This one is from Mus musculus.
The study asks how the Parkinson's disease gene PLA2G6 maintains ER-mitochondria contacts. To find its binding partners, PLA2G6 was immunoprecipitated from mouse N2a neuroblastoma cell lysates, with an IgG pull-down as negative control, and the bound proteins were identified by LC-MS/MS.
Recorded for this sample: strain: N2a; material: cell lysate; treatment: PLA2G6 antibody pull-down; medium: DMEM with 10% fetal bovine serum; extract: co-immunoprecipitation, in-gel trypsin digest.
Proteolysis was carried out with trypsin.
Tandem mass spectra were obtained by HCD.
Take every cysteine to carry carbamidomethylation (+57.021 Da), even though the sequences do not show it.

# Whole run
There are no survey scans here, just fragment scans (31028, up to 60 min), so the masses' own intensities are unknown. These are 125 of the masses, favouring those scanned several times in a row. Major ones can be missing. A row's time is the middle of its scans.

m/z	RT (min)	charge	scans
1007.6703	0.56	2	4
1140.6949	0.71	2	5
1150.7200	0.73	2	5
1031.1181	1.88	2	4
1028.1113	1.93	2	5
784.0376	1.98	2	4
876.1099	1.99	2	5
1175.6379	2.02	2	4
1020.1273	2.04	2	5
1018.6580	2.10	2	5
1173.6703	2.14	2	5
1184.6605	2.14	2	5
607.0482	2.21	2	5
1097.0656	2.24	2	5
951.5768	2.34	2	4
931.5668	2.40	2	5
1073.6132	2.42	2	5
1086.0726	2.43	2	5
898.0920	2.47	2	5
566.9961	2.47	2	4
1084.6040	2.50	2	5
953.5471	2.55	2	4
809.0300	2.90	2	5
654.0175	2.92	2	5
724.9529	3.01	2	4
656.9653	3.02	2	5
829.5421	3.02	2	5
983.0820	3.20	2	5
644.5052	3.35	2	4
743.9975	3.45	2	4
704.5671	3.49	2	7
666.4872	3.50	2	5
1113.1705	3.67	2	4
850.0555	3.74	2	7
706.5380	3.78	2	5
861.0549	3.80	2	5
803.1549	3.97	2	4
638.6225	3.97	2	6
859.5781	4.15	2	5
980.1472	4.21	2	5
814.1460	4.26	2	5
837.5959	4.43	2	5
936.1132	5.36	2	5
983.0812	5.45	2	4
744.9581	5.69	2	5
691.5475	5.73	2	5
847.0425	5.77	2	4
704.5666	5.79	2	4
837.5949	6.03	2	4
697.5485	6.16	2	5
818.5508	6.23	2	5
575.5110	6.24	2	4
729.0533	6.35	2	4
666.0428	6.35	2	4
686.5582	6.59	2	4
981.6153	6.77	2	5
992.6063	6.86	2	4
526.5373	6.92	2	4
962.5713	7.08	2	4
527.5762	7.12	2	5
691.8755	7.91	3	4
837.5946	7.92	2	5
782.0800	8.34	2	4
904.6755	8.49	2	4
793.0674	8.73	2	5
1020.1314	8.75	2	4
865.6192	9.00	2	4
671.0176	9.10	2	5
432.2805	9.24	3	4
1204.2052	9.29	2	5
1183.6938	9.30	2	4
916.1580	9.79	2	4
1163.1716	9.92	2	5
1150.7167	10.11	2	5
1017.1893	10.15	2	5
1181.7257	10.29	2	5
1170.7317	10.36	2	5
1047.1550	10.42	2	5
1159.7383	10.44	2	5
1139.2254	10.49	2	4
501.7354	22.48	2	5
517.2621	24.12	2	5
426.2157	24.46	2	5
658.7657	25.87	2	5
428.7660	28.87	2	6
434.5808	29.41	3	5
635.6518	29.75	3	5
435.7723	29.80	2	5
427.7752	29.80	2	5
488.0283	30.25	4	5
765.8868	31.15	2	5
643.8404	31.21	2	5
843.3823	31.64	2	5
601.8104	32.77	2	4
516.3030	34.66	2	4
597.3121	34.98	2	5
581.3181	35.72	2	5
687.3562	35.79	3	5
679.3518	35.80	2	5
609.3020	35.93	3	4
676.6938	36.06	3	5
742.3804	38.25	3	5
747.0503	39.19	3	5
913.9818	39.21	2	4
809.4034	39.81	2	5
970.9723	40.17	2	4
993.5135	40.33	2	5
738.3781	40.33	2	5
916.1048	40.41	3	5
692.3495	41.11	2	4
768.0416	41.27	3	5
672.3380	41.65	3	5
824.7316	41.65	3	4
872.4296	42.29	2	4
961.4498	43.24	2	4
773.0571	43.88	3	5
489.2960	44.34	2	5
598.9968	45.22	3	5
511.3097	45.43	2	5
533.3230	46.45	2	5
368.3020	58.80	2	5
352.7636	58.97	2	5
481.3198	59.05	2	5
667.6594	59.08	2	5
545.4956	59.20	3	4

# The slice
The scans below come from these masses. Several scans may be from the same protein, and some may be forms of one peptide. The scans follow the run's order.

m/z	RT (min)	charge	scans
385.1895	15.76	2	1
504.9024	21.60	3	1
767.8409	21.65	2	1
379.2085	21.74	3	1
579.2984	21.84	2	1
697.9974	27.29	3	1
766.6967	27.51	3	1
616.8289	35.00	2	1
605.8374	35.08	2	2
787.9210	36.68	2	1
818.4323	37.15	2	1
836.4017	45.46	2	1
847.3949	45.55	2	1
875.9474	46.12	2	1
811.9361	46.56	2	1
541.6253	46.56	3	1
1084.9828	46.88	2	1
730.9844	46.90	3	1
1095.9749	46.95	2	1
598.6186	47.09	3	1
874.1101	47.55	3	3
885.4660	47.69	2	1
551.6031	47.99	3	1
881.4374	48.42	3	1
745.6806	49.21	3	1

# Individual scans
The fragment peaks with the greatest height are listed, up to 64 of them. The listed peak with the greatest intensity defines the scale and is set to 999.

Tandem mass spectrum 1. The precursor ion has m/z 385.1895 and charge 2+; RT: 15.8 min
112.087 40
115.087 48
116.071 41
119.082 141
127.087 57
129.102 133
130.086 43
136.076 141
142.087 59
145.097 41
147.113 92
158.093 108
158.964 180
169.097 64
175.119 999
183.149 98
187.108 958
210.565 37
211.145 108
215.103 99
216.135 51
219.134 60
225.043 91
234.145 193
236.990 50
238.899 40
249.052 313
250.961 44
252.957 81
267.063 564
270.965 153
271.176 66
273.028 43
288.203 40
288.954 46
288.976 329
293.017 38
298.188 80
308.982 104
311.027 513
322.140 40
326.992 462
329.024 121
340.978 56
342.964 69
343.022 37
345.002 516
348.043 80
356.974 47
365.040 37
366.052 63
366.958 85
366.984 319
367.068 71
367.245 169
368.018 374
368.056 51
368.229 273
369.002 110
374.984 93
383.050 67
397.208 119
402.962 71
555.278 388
Assigned peaks:
y1	147.113
y2	234.145
y3	397.208
y5	555.278
b2	215.103
y1-H2O	129.102
y1-NH3	130.086
y2-H2O	216.135
a2	187.108
int SAY	322.140
imm. Y	136.076
Best match: DVSAYSK (85%)

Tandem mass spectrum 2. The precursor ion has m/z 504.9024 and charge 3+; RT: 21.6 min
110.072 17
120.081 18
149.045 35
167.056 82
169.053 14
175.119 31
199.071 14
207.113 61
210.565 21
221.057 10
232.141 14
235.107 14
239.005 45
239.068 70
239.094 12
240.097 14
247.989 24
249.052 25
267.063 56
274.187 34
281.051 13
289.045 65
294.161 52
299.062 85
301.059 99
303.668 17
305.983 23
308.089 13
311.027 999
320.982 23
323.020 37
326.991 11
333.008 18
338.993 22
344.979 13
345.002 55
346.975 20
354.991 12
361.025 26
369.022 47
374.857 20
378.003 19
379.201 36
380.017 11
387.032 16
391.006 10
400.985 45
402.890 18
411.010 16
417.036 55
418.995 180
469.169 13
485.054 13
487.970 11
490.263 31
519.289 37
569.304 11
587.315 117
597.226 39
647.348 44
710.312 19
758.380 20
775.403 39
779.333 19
Assigned peaks:
y1	175.119
y2	274.187
y4	490.263
y5	587.315
y5 2+	294.161
b4	469.169
b5	597.226
b6	710.312
y5-H2O	569.304
b2-H2O	199.071
b7-H2O	779.333
imm. H	110.072
Best match: DTHDQLSEPSEVR (90%)

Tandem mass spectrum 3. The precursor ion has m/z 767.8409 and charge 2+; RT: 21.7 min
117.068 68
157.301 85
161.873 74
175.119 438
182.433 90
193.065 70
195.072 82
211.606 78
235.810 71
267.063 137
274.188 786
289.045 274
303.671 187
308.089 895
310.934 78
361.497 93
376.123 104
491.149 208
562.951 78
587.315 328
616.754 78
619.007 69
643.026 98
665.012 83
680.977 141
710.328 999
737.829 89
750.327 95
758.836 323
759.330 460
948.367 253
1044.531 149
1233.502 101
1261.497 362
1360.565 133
Assigned peaks:
y1	175.119
y2	274.188
y5	587.315
y9	1044.531
b3	376.123
b4	491.149
b8	948.367
b11	1261.497
b12	1360.565
a11	1233.502
precursor-H2O 2+	758.836
precursor-NH3 2+	759.330
Best match: DTHDQLSEPSEVR plus a sodium ion in place of a proton (+21.982 Da), site not determined (40%)

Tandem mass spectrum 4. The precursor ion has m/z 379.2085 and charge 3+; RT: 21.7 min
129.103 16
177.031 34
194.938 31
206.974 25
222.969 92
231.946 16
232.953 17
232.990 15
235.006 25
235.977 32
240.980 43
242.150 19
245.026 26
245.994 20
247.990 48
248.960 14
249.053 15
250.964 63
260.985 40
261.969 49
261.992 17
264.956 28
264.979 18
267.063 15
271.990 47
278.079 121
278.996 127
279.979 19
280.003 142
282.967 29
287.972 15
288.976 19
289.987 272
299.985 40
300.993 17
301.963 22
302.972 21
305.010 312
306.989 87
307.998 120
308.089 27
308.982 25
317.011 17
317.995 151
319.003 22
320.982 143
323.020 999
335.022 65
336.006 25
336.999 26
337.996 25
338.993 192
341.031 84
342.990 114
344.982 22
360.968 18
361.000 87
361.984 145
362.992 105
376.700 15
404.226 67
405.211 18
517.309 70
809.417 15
Assigned peaks:
y6 2+	376.700
y7	809.417
y7 2+	405.211
y1-H2O	129.103
Best match: AGVVGPELHEK (60%)

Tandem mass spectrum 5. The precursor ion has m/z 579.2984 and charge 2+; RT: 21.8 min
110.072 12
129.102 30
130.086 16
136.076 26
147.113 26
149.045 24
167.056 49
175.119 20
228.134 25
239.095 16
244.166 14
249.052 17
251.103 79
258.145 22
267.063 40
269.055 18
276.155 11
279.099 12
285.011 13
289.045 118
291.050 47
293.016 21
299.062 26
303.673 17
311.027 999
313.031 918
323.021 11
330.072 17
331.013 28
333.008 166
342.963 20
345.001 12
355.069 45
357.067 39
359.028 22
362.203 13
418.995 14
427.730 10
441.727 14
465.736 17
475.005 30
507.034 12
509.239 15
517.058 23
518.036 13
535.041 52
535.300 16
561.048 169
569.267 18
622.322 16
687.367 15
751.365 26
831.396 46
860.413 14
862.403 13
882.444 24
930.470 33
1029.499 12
Assigned peaks:
y1	147.113
y2	276.155
y7	831.396
y8	930.470
y8 2+	465.736
b3	228.134
b9	882.444
b9 2+	441.727
y1-H2O	129.102
y1-NH3	130.086
y2-H2O	258.145
imm. H	110.072
Best match: AGVVGPELHEK plus a sodium ion in place of a proton (+21.982 Da), site not determined (40%)

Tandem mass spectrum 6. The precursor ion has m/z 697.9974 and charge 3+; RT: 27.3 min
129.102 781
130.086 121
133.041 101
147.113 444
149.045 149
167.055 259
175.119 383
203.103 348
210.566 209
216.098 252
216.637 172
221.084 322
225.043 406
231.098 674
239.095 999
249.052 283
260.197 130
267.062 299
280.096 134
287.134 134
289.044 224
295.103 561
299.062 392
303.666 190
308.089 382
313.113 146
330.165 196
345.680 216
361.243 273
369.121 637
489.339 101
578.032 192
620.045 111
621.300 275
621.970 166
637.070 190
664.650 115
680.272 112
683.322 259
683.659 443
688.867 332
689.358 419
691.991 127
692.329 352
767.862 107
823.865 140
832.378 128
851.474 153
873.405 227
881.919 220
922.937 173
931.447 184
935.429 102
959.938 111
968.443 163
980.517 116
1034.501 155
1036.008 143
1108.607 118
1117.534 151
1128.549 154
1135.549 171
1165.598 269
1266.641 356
Assigned peaks:
y1	175.119
y3 2+	216.637
y5 2+	345.680
y12 2+	767.862
y13 2+	832.378
y14 2+	881.919
y15 2+	931.447
y15 3+	621.300
b2	231.098
b3	330.165
y13-NH3 2+	823.865
y14-NH3 2+	873.405
y15-NH3 2+	922.937
a2	203.103
precursor-H2O 3+	691.991
precursor-NH3 3+	692.329
Best match: TEVVETTQVYTEEETRR plus a sodium ion in place of a proton (+21.982 Da), site not determined (40%)

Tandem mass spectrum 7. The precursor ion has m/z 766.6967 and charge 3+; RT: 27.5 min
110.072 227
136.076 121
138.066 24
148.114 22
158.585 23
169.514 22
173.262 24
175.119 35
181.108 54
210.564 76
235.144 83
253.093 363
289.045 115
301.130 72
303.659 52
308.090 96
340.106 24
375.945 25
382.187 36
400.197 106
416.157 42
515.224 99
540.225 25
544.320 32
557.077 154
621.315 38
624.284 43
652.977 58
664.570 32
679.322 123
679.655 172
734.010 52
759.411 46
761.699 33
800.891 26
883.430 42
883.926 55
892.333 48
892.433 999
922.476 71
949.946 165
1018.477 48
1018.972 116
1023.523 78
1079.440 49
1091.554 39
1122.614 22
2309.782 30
Assigned peaks:
y1	175.119
y4	544.320
y6	759.411
y7	922.476
y8	1023.523
y15 2+	892.433
y16 2+	949.946
y17 2+	1018.477
y17 3+	679.322
b3	400.197
b4	515.224
b9	1079.440
b9 2+	540.225
y15-H2O 2+	883.430
y15-NH3 2+	883.926
b3-H2O	382.187
a2	235.144
int HD	253.093
int YH	301.130
int YHD	416.157
imm. H	110.072
imm. Y	136.076
y17 3+ iso1	679.655
Best match: VYHDPSTQEPVTYSQLQQR and a sodium ion in place of a proton (+21.982 Da), position not fixed by the fragments (90%)

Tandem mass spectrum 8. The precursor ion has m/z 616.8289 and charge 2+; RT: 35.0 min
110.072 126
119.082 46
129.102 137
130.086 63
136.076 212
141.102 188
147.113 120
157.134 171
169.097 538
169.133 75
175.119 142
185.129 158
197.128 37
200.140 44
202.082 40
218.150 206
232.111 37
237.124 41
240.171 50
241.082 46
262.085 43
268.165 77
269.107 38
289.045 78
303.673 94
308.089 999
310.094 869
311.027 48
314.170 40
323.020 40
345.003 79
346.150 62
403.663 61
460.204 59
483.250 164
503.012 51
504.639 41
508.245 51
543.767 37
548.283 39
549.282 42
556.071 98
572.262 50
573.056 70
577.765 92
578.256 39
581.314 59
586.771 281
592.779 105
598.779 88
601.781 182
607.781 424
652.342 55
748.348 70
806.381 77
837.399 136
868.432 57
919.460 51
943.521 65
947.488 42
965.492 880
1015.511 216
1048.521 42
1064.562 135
Assigned peaks:
y1	147.113
y2	218.150
y8	868.432
y9	965.492
y9 2+	483.250
y10	1064.562
y11 2+	581.314
b2	169.097
b3	268.165
b10	1015.511
y1-H2O	129.102
y1-NH3	130.086
y2-H2O	200.140
y9-H2O	947.488
a2	141.102
a3	240.171
Best match: APVPASELLDAK with a sodium ion in place of a proton (+21.982 Da) (unlocalised) (90%)

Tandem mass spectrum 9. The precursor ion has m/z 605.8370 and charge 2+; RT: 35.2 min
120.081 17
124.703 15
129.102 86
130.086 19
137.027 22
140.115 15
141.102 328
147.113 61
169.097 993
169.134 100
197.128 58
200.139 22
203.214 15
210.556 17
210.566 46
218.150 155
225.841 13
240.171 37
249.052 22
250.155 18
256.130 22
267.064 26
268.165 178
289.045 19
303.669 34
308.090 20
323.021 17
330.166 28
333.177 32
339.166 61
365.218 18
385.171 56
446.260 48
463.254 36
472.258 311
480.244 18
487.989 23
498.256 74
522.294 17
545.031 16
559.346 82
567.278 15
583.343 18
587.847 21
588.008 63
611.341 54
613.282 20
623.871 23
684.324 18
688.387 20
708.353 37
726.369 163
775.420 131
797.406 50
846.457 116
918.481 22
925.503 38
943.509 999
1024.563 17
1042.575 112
Against scan 8, the neutral mass is about 21.98 Da lighter. Shared peaks include scan 8's b2, b3, y1 and y2. Moved by the same mass, divided by the ion's charge: scan 8's y8 to 846.457, y9 to 943.509, y9 2+ to 472.258, y10 to 1042.575.
Assigned peaks:
y1	147.113
y2	218.150
y3	333.177
y4	446.260
y5	559.346
y6	688.387
y7	775.420
y8	846.457
y9	943.509
y9 2+	472.258
y10	1042.575
b2	169.097
b3	268.165
b4	365.218
y1-H2O	129.102
y1-NH3	130.086
y2-H2O	200.139
y9-H2O	925.503
y9-H2O 2+	463.254
y10-H2O	1024.563
b3-H2O	250.155
a2	141.102
a3	240.171
int PV-CO	169.134
int PV	197.128
int PAS	256.130
int SEL	330.166
int PASE	385.171
int PASEL	498.256
int PASELL	611.341
Best match: APVPASELLDAK (99%)

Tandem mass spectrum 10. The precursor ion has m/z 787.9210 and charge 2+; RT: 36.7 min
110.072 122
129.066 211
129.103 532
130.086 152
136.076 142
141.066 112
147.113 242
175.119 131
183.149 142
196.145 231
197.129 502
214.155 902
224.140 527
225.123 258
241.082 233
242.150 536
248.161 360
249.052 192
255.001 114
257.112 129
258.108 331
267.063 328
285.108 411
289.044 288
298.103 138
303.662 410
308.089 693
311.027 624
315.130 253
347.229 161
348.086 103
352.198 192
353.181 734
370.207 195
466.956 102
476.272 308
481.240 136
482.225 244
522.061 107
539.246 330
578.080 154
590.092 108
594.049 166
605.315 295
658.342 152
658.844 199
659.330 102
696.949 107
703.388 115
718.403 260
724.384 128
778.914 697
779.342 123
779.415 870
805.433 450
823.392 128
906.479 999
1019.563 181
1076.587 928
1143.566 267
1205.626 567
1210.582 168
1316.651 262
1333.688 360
Assigned peaks:
y1	147.113
y2	248.161
y3	347.229
y4	476.272
y5	605.315
y6	718.403
y7	805.433
y8	906.479
y9	1019.563
y10	1076.587
y11	1205.626
y12	1333.688
b2	242.150
b3	370.207
y1-H2O	129.103
y1-NH3	130.086
y12-NH3	1316.651
y12-H2O 2+	658.342
b2-H2O	224.140
b2-NH3	225.123
b3-H2O	352.198
b3-NH3	353.181
b4-H2O	481.240
b4-NH3	482.225
b5-NH3	539.246
a2	214.155
precursor-H2O 2+	778.914
int QE	258.108
int QEG	315.130
y12-H2O 2+ iso1	658.844
precursor-H2O 2+ iso1	779.415
Best match: QLQEGLTSIEEVTK (99%)

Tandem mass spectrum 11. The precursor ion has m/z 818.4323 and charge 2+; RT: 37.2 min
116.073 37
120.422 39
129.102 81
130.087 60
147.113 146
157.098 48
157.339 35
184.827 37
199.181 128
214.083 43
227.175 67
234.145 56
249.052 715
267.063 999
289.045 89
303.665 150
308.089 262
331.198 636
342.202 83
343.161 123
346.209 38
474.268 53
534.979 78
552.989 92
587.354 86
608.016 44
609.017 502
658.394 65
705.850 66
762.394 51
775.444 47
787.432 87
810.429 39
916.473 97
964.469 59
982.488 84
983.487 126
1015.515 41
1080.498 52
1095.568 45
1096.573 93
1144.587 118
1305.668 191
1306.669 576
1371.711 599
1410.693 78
Assigned peaks:
y1	147.113
y2	234.145
y3	331.198
y10	982.488
y11	1095.568
b2	227.175
b3	342.202
b13	1305.668
y1-H2O	129.102
y1-NH3	130.087
y10-H2O	964.469
a2	199.181
Best match: LLDAQLSTGGIVDPSK, carrying a sodium ion in place of a proton (+21.982 Da) at an undetermined site (40%)

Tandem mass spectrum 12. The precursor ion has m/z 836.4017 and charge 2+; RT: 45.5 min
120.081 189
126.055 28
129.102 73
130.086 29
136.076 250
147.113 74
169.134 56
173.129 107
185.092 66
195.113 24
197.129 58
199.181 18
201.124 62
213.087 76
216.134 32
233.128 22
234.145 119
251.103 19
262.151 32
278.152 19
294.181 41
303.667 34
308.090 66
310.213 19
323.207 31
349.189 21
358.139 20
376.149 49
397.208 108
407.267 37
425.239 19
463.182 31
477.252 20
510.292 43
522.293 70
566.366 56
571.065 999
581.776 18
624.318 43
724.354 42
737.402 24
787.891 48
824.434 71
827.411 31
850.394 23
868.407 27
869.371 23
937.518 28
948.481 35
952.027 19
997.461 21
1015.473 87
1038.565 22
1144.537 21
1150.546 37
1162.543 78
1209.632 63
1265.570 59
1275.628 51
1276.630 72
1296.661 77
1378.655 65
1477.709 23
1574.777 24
Assigned peaks:
y1	147.113
y2	278.152
y3	349.189
y4	477.252
y5	624.318
y6	737.402
y7	824.434
y8	937.518
y9	1038.565
y11	1209.632
y12	1296.661
b2	213.087
b3	376.149
b4	463.182
y1-H2O	129.102
y1-NH3	130.086
b3-H2O	358.139
a2	185.092
imm. F	120.081
imm. Y	136.076
Best match: DPYSGNTISLFQAMK (99%)

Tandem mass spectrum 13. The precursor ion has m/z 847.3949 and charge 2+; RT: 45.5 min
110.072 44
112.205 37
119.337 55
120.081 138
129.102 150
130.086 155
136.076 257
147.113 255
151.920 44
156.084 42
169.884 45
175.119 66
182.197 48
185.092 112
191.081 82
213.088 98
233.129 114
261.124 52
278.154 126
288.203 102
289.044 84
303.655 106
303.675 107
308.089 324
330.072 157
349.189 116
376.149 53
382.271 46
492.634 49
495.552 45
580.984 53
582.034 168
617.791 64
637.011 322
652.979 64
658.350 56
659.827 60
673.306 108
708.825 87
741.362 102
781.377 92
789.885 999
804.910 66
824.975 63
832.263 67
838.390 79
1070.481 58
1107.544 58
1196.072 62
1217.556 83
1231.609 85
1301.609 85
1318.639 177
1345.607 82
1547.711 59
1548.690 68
Assigned peaks: no ion series assigned
Best match: unidentified

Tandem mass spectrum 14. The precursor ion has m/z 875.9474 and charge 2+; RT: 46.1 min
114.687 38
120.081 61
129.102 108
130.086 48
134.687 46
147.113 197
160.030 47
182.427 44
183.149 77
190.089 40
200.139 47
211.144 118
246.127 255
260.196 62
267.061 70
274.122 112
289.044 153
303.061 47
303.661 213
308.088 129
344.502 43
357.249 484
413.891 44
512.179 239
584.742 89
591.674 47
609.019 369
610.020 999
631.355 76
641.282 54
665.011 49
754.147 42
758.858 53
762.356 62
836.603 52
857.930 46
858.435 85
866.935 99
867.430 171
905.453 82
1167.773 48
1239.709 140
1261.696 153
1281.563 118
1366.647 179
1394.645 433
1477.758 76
Assigned peaks:
y1	147.113
y2	260.196
y3	357.249
y11	1239.709
y13	1477.758
b2	274.122
b4	512.179
b11	1281.563
b12	1394.645
y1-H2O	129.102
y1-NH3	130.086
a2	246.127
a12	1366.647
precursor-H2O 2+	866.935
precursor-NH3 2+	867.430
Best match: CITDPQTGLCLLPLK plus a sodium ion in place of a proton (+21.982 Da), site not determined (40%)

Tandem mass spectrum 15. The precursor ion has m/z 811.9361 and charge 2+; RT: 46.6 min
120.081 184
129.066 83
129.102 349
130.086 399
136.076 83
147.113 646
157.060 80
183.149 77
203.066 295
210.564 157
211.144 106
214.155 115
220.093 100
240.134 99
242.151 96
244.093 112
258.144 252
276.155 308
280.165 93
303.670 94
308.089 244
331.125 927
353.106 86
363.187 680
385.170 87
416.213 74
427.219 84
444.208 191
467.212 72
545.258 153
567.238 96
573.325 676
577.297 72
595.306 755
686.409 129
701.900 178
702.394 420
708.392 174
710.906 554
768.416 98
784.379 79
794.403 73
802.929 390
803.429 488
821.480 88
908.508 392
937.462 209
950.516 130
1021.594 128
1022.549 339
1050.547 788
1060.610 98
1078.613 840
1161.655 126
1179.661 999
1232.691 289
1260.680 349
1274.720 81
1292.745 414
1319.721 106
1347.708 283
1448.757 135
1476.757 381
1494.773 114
Assigned peaks: no ion series assigned
Best match: no peptide assigned

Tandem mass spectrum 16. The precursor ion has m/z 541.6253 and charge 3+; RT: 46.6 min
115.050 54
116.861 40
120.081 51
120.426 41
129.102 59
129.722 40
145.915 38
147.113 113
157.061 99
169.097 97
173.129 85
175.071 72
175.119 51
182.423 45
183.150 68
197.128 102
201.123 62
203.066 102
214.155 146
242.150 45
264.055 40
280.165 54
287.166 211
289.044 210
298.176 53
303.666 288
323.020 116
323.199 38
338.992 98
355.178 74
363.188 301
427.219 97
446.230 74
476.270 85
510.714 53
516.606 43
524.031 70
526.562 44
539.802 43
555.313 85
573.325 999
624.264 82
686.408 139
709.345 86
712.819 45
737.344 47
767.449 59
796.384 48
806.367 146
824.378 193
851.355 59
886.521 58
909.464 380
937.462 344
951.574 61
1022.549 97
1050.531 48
Assigned peaks: no ion series assigned
Best match: no peptide assigned

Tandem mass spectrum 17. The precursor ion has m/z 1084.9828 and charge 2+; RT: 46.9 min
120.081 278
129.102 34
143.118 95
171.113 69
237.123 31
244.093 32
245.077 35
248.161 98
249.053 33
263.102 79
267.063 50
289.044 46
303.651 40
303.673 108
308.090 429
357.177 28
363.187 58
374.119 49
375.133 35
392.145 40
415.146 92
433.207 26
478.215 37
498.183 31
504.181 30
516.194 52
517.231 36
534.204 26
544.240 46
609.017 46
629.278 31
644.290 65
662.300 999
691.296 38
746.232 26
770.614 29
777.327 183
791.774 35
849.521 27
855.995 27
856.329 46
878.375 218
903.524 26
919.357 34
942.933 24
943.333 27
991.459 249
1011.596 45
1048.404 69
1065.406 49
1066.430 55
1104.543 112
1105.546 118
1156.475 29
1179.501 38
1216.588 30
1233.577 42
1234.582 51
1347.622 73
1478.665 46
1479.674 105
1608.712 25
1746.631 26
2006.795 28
Assigned peaks:
y2	248.161
y3	363.187
y4	478.215
y6	662.300
y7	777.327
y8	878.375
y9	991.459
y10	1104.543
y11	1233.577
y12	1347.622
y13	1478.665
b2	171.113
b4	433.207
b6	691.296
y1-H2O	129.102
y6-H2O	644.290
b5-H2O	544.240
b8-NH3	919.357
a2	143.118
int NE	244.093
int DE	245.077
int FD	263.102
int NEI	357.177
int DEE	374.119
int EMN	375.133
int FDE	392.145
int DPSD	415.146
int PSDDT	516.194
imm. F	120.081
y10 iso1	1105.546
y11 iso1	1234.582
Best match: GLFDEEMNEILTDPSDDTK (99%)

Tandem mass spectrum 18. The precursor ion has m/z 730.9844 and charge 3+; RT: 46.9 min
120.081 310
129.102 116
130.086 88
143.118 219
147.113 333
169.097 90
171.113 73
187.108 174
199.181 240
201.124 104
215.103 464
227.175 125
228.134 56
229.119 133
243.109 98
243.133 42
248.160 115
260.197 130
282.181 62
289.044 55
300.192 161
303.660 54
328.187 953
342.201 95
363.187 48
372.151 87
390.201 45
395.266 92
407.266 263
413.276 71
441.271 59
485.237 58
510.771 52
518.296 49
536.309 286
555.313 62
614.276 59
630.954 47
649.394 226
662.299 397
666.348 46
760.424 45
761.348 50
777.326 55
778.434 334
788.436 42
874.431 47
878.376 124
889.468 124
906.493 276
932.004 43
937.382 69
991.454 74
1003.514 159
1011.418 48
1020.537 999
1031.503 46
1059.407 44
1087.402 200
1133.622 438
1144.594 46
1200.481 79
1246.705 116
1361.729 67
Compared with scan 17, the neutral mass is about 21.98 Da heavier. Recurring here: scan 17's b2, y2, y3, y6, y7, y8 and y9.
Assigned peaks:
y1	147.113
y2	248.160
y3	363.187
y6	662.299
y7	777.326
y8	878.376
y9	991.454
y16 2+	937.382
b2	171.113
b9	1087.402
b10	1200.481
y1-H2O	129.102
y1-NH3	130.086
a2	143.118
a9	1059.407
imm. F	120.081
Best match: GLFDEEMNEILTDPSDDTK with a sodium ion in place of a proton (+21.982 Da); the site is not settled (90%)

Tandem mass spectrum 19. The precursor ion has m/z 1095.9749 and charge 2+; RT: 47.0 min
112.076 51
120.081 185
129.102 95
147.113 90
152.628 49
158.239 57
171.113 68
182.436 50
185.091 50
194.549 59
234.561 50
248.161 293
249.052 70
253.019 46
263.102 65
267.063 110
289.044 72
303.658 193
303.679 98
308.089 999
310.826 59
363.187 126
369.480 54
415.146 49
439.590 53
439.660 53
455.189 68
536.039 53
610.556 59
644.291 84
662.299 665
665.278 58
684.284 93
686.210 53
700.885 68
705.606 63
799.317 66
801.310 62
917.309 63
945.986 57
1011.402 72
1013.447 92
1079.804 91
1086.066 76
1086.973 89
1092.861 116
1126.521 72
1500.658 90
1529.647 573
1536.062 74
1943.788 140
Same neutral mass as scan 18, at another charge and at about the same time. A modification may sit on another residue here, which would move the fragments between the two sites. The peaks in common include scan 18's b2, y1, y2, y3 and y6.
Assigned peaks:
y1	147.113
y2	248.161
y3	363.187
y6	662.299
y7	799.317
y9	1013.447
y10	1126.521
y13	1500.658
b2	171.113
b13	1529.647
b17	1943.788
y1-H2O	129.102
y6-H2O	644.291
precursor-H2O 2+	1086.973
int PS	185.091
int FD	263.102
int PSDD	415.146
imm. F	120.081
Best match: GLFDEEMNEILTDPSDDTK with a sodium ion in place of a proton (+21.982 Da) (unlocalised) (90%)

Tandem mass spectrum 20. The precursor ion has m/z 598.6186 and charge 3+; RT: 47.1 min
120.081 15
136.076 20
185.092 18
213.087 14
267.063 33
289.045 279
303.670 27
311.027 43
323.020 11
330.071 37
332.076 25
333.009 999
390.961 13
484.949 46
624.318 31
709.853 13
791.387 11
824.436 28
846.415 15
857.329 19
Assigned peaks:
y5	624.318
y7	824.436
y12 2+	709.853
y13 2+	791.387
b2	213.087
b7	857.329
a2	185.092
imm. F	120.081
imm. Y	136.076
Best match: DPYTEQTISLFQAMK and a sodium ion in place of a proton (+21.982 Da), position not fixed by the fragments (40%)

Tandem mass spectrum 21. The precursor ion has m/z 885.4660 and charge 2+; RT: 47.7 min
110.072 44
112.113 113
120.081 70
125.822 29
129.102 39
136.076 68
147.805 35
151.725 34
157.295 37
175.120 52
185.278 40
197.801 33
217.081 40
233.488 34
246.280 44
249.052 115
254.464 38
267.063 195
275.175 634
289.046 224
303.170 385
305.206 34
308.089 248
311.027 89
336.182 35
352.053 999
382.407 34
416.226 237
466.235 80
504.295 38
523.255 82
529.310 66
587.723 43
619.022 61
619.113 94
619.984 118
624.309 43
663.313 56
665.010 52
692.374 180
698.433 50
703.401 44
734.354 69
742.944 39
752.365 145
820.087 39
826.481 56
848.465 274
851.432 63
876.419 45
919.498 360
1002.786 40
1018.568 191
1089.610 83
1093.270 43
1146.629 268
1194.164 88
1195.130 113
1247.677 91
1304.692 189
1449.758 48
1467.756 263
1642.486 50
Assigned peaks:
y1	175.120
y4	416.226
y5	529.310
y6	692.374
y8	848.465
y9	919.498
y10	1018.568
y11	1089.610
y12	1146.629
y13	1247.677
y14	1304.692
y15	1467.756
b2	303.170
b3	466.235
b4	523.255
b5	624.309
b7	752.365
b8	851.432
y15-H2O	1449.758
b6-H2O	663.313
b7-H2O	734.354
a2	275.175
imm. Y	136.076
Best match: (+26)-YLYGTGAVAGVYLPGSR (85%)

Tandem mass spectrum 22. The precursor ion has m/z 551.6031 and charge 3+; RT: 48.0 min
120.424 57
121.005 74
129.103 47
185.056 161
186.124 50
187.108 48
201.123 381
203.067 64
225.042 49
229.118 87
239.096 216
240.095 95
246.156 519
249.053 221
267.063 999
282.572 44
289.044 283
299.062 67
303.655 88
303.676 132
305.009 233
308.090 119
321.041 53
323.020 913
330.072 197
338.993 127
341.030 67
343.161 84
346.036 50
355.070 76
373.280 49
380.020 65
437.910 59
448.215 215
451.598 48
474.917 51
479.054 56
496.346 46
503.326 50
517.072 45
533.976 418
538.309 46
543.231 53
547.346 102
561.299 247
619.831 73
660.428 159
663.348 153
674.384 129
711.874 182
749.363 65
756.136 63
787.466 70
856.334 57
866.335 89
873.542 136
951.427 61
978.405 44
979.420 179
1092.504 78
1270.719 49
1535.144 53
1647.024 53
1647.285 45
Assigned peaks: no ion series assigned
Best match: no reliable match

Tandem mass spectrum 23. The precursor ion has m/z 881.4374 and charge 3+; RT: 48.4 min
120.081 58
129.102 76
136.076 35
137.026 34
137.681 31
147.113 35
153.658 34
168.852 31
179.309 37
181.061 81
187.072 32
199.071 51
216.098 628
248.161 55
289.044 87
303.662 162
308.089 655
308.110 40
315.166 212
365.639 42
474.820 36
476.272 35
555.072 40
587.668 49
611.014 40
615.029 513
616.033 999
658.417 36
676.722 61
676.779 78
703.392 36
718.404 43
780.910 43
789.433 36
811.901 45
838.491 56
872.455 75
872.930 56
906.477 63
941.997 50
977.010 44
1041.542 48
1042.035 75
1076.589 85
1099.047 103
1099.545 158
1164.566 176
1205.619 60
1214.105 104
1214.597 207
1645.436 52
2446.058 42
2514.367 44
Assigned peaks:
y1	147.113
y2	248.161
y4	476.272
y6	718.404
y8	906.477
y10	1076.589
y11	1205.619
y19 2+	1041.542
y20 2+	1099.047
y21 2+	1164.566
y22 2+	1214.105
b2	216.098
b3	315.166
y1-H2O	129.102
b2-NH3	199.071
y19 2+ iso1	1042.035
y20 2+ iso1	1099.545
y22 2+ iso1	1214.597
Best match: SQVMDEATALQLQEGLTSIEEVTK and a sodium ion in place of a proton (+21.982 Da), position not fixed by the fragments (40%)

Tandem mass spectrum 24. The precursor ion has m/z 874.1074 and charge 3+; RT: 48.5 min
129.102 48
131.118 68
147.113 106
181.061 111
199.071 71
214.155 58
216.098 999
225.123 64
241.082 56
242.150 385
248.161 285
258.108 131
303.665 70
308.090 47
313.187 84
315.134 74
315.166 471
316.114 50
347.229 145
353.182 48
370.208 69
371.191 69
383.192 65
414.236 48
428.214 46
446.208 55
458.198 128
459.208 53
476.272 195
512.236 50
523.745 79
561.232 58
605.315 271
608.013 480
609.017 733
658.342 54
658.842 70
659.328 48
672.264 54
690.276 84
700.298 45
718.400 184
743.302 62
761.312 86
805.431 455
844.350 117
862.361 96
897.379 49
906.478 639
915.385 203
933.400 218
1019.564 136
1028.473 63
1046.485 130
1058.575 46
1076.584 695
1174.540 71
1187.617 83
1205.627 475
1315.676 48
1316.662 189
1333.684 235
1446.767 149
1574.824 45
Relative to scan 10, the neutral mass is about 1045.47 Da heavier. The peaks in common include scan 10's y5, y6, y7, y8, y9, y10, y11 and y12.
Assigned peaks:
y1	147.113
y2	248.161
y3	347.229
y4	476.272
y5	605.315
y6	718.400
y7	805.431
y8	906.478
y9	1019.564
y10	1076.584
y11	1205.627
y12	1333.684
y13	1446.767
y14	1574.824
b2	216.098
b3	315.166
b4	446.208
b5	561.232
b6	690.276
b7	761.312
b8	862.361
b9	933.400
b10	1046.485
b11	1174.540
y1-H2O	129.102
y10-H2O	1058.575
y11-H2O	1187.617
y12-H2O	1315.676
y12-NH3	1316.662
y12-H2O 2+	658.342
b2-NH3	199.071
b6-H2O	672.264
b7-H2O	743.302
b8-H2O	844.350
b9-H2O	915.385
b10-H2O	1028.473
int LQ-CO	214.155
int LQ	242.150
int QE	258.108
int ALQ	313.187
int DEA	316.114
int LQE-H2O	353.182
int QLQ	370.208
int LQE	371.191
int TALQ	414.236
int LQEG	428.214
int SIEE	459.208
y12-H2O 2+ iso1	658.842
Best match: SQVMDEATALQLQEGLTSIEEVTK (99%)

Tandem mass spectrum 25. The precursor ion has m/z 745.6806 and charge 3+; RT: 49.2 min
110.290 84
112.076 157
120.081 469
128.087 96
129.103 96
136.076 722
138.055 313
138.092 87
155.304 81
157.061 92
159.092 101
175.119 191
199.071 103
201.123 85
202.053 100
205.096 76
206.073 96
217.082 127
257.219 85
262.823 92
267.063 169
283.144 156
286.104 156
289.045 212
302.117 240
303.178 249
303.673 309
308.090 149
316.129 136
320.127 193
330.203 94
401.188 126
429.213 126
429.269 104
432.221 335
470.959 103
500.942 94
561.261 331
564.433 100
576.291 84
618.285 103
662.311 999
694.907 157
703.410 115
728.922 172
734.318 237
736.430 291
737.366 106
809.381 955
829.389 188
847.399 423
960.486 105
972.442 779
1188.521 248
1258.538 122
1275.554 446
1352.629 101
Assigned peaks:
y1	175.119
y2	303.178
y3	432.221
y4	561.261
y5	662.311
y6	809.381
y7	972.442
y9	1188.521
y10	1275.554
b3	320.127
b6	734.318
b7	847.399
b8	960.486
b3-H2O	302.117
b4-H2O	401.188
b7-H2O	829.389
int SE-H2O	199.071
int TV	201.123
int SE	217.082
int WE	316.129
int WEL	429.213
imm. F	120.081
imm. Y	136.076
imm. W	159.092
Best match: AM(ox)TVWELISSEYFTEEQR (99%)

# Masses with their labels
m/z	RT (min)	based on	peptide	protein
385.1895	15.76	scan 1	DVSAYSK	Plec
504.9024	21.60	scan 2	DTHDQLSEPSEVR	Plec
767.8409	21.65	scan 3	DTHDQLSEPSEVR plus a sodium ion in place of a proton (+21.982 Da), site not determined (only a guess)	Plec, if the peptide is right
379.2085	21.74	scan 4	AGVVGPELHEK (uncertain)	Plec, if the peptide is right
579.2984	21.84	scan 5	AGVVGPELHEK plus a sodium ion in place of a proton (+21.982 Da), site not determined (only a guess)	Plec, if the peptide is right
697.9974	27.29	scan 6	TEVVETTQVYTEEETRR and a sodium ion in place of a proton (+21.982 Da), position not fixed by the fragments (only a guess)	Plec, if the peptide is right
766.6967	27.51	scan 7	VYHDPSTQEPVTYSQLQQR, carrying a sodium ion in place of a proton (+21.982 Da) at an undetermined site	Plec
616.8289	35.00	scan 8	APVPASELLDAK, carrying a sodium ion in place of a proton (+21.982 Da) at an undetermined site	Plec
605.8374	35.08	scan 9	APVPASELLDAK	Plec
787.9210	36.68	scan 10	QLQEGLTSIEEVTK	Plec
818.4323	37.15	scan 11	LLDAQLSTGGIVDPSK plus a sodium ion in place of a proton (+21.982 Da), site not determined (only a guess)	Plec, if the peptide is right
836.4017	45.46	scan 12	DPYSGNTISLFQAMK	Plec
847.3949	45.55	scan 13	unlabelled	-
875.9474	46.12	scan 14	CITDPQTGLCLLPLK plus a sodium ion in place of a proton (+21.982 Da), site not determined (only a guess)	Plec, if the peptide is right
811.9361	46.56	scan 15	unlabelled	-
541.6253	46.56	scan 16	unlabelled	-
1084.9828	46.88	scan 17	GLFDEEMNEILTDPSDDTK	Plec
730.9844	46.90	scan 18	GLFDEEMNEILTDPSDDTK plus a sodium ion in place of a proton (+21.982 Da), site not determined	Plec
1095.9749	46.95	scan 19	GLFDEEMNEILTDPSDDTK with a sodium ion in place of a proton (+21.982 Da) (unlocalised)	Plec
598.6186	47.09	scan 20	DPYTEQTISLFQAMK plus a sodium ion in place of a proton (+21.982 Da), site not determined (only a guess)	Plec, if the peptide is right
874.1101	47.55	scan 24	SQVMDEATALQLQEGLTSIEEVTK	Plec
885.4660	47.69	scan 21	(+26)-YLYGTGAVAGVYLPGSR	Plec
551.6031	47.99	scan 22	unlabelled	-
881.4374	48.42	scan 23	SQVMDEATALQLQEGLTSIEEVTK with a sodium ion in place of a proton (+21.982 Da); the site is not settled (only a guess)	Plec, if the peptide is right
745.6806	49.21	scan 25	AM(ox)TVWELISSEYFTEEQR	Plec

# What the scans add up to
- Scans 1, 2, 7, 8, 9, 10, 12, 17, 18, 19, 21, 24 and 25: 10 peptides of Plectin (Plec, Q9QXS1). These scans cover residues 3324-3342, 3394-3411, 3454-3465, 3582-3596, 3829-3845, 3976-3988, 4044-4067, 4214-4232 and 4571-4577 of its 4691 residues. Scans 3, 4, 5, 6, 11, 14, 20 and 23 may belong here too.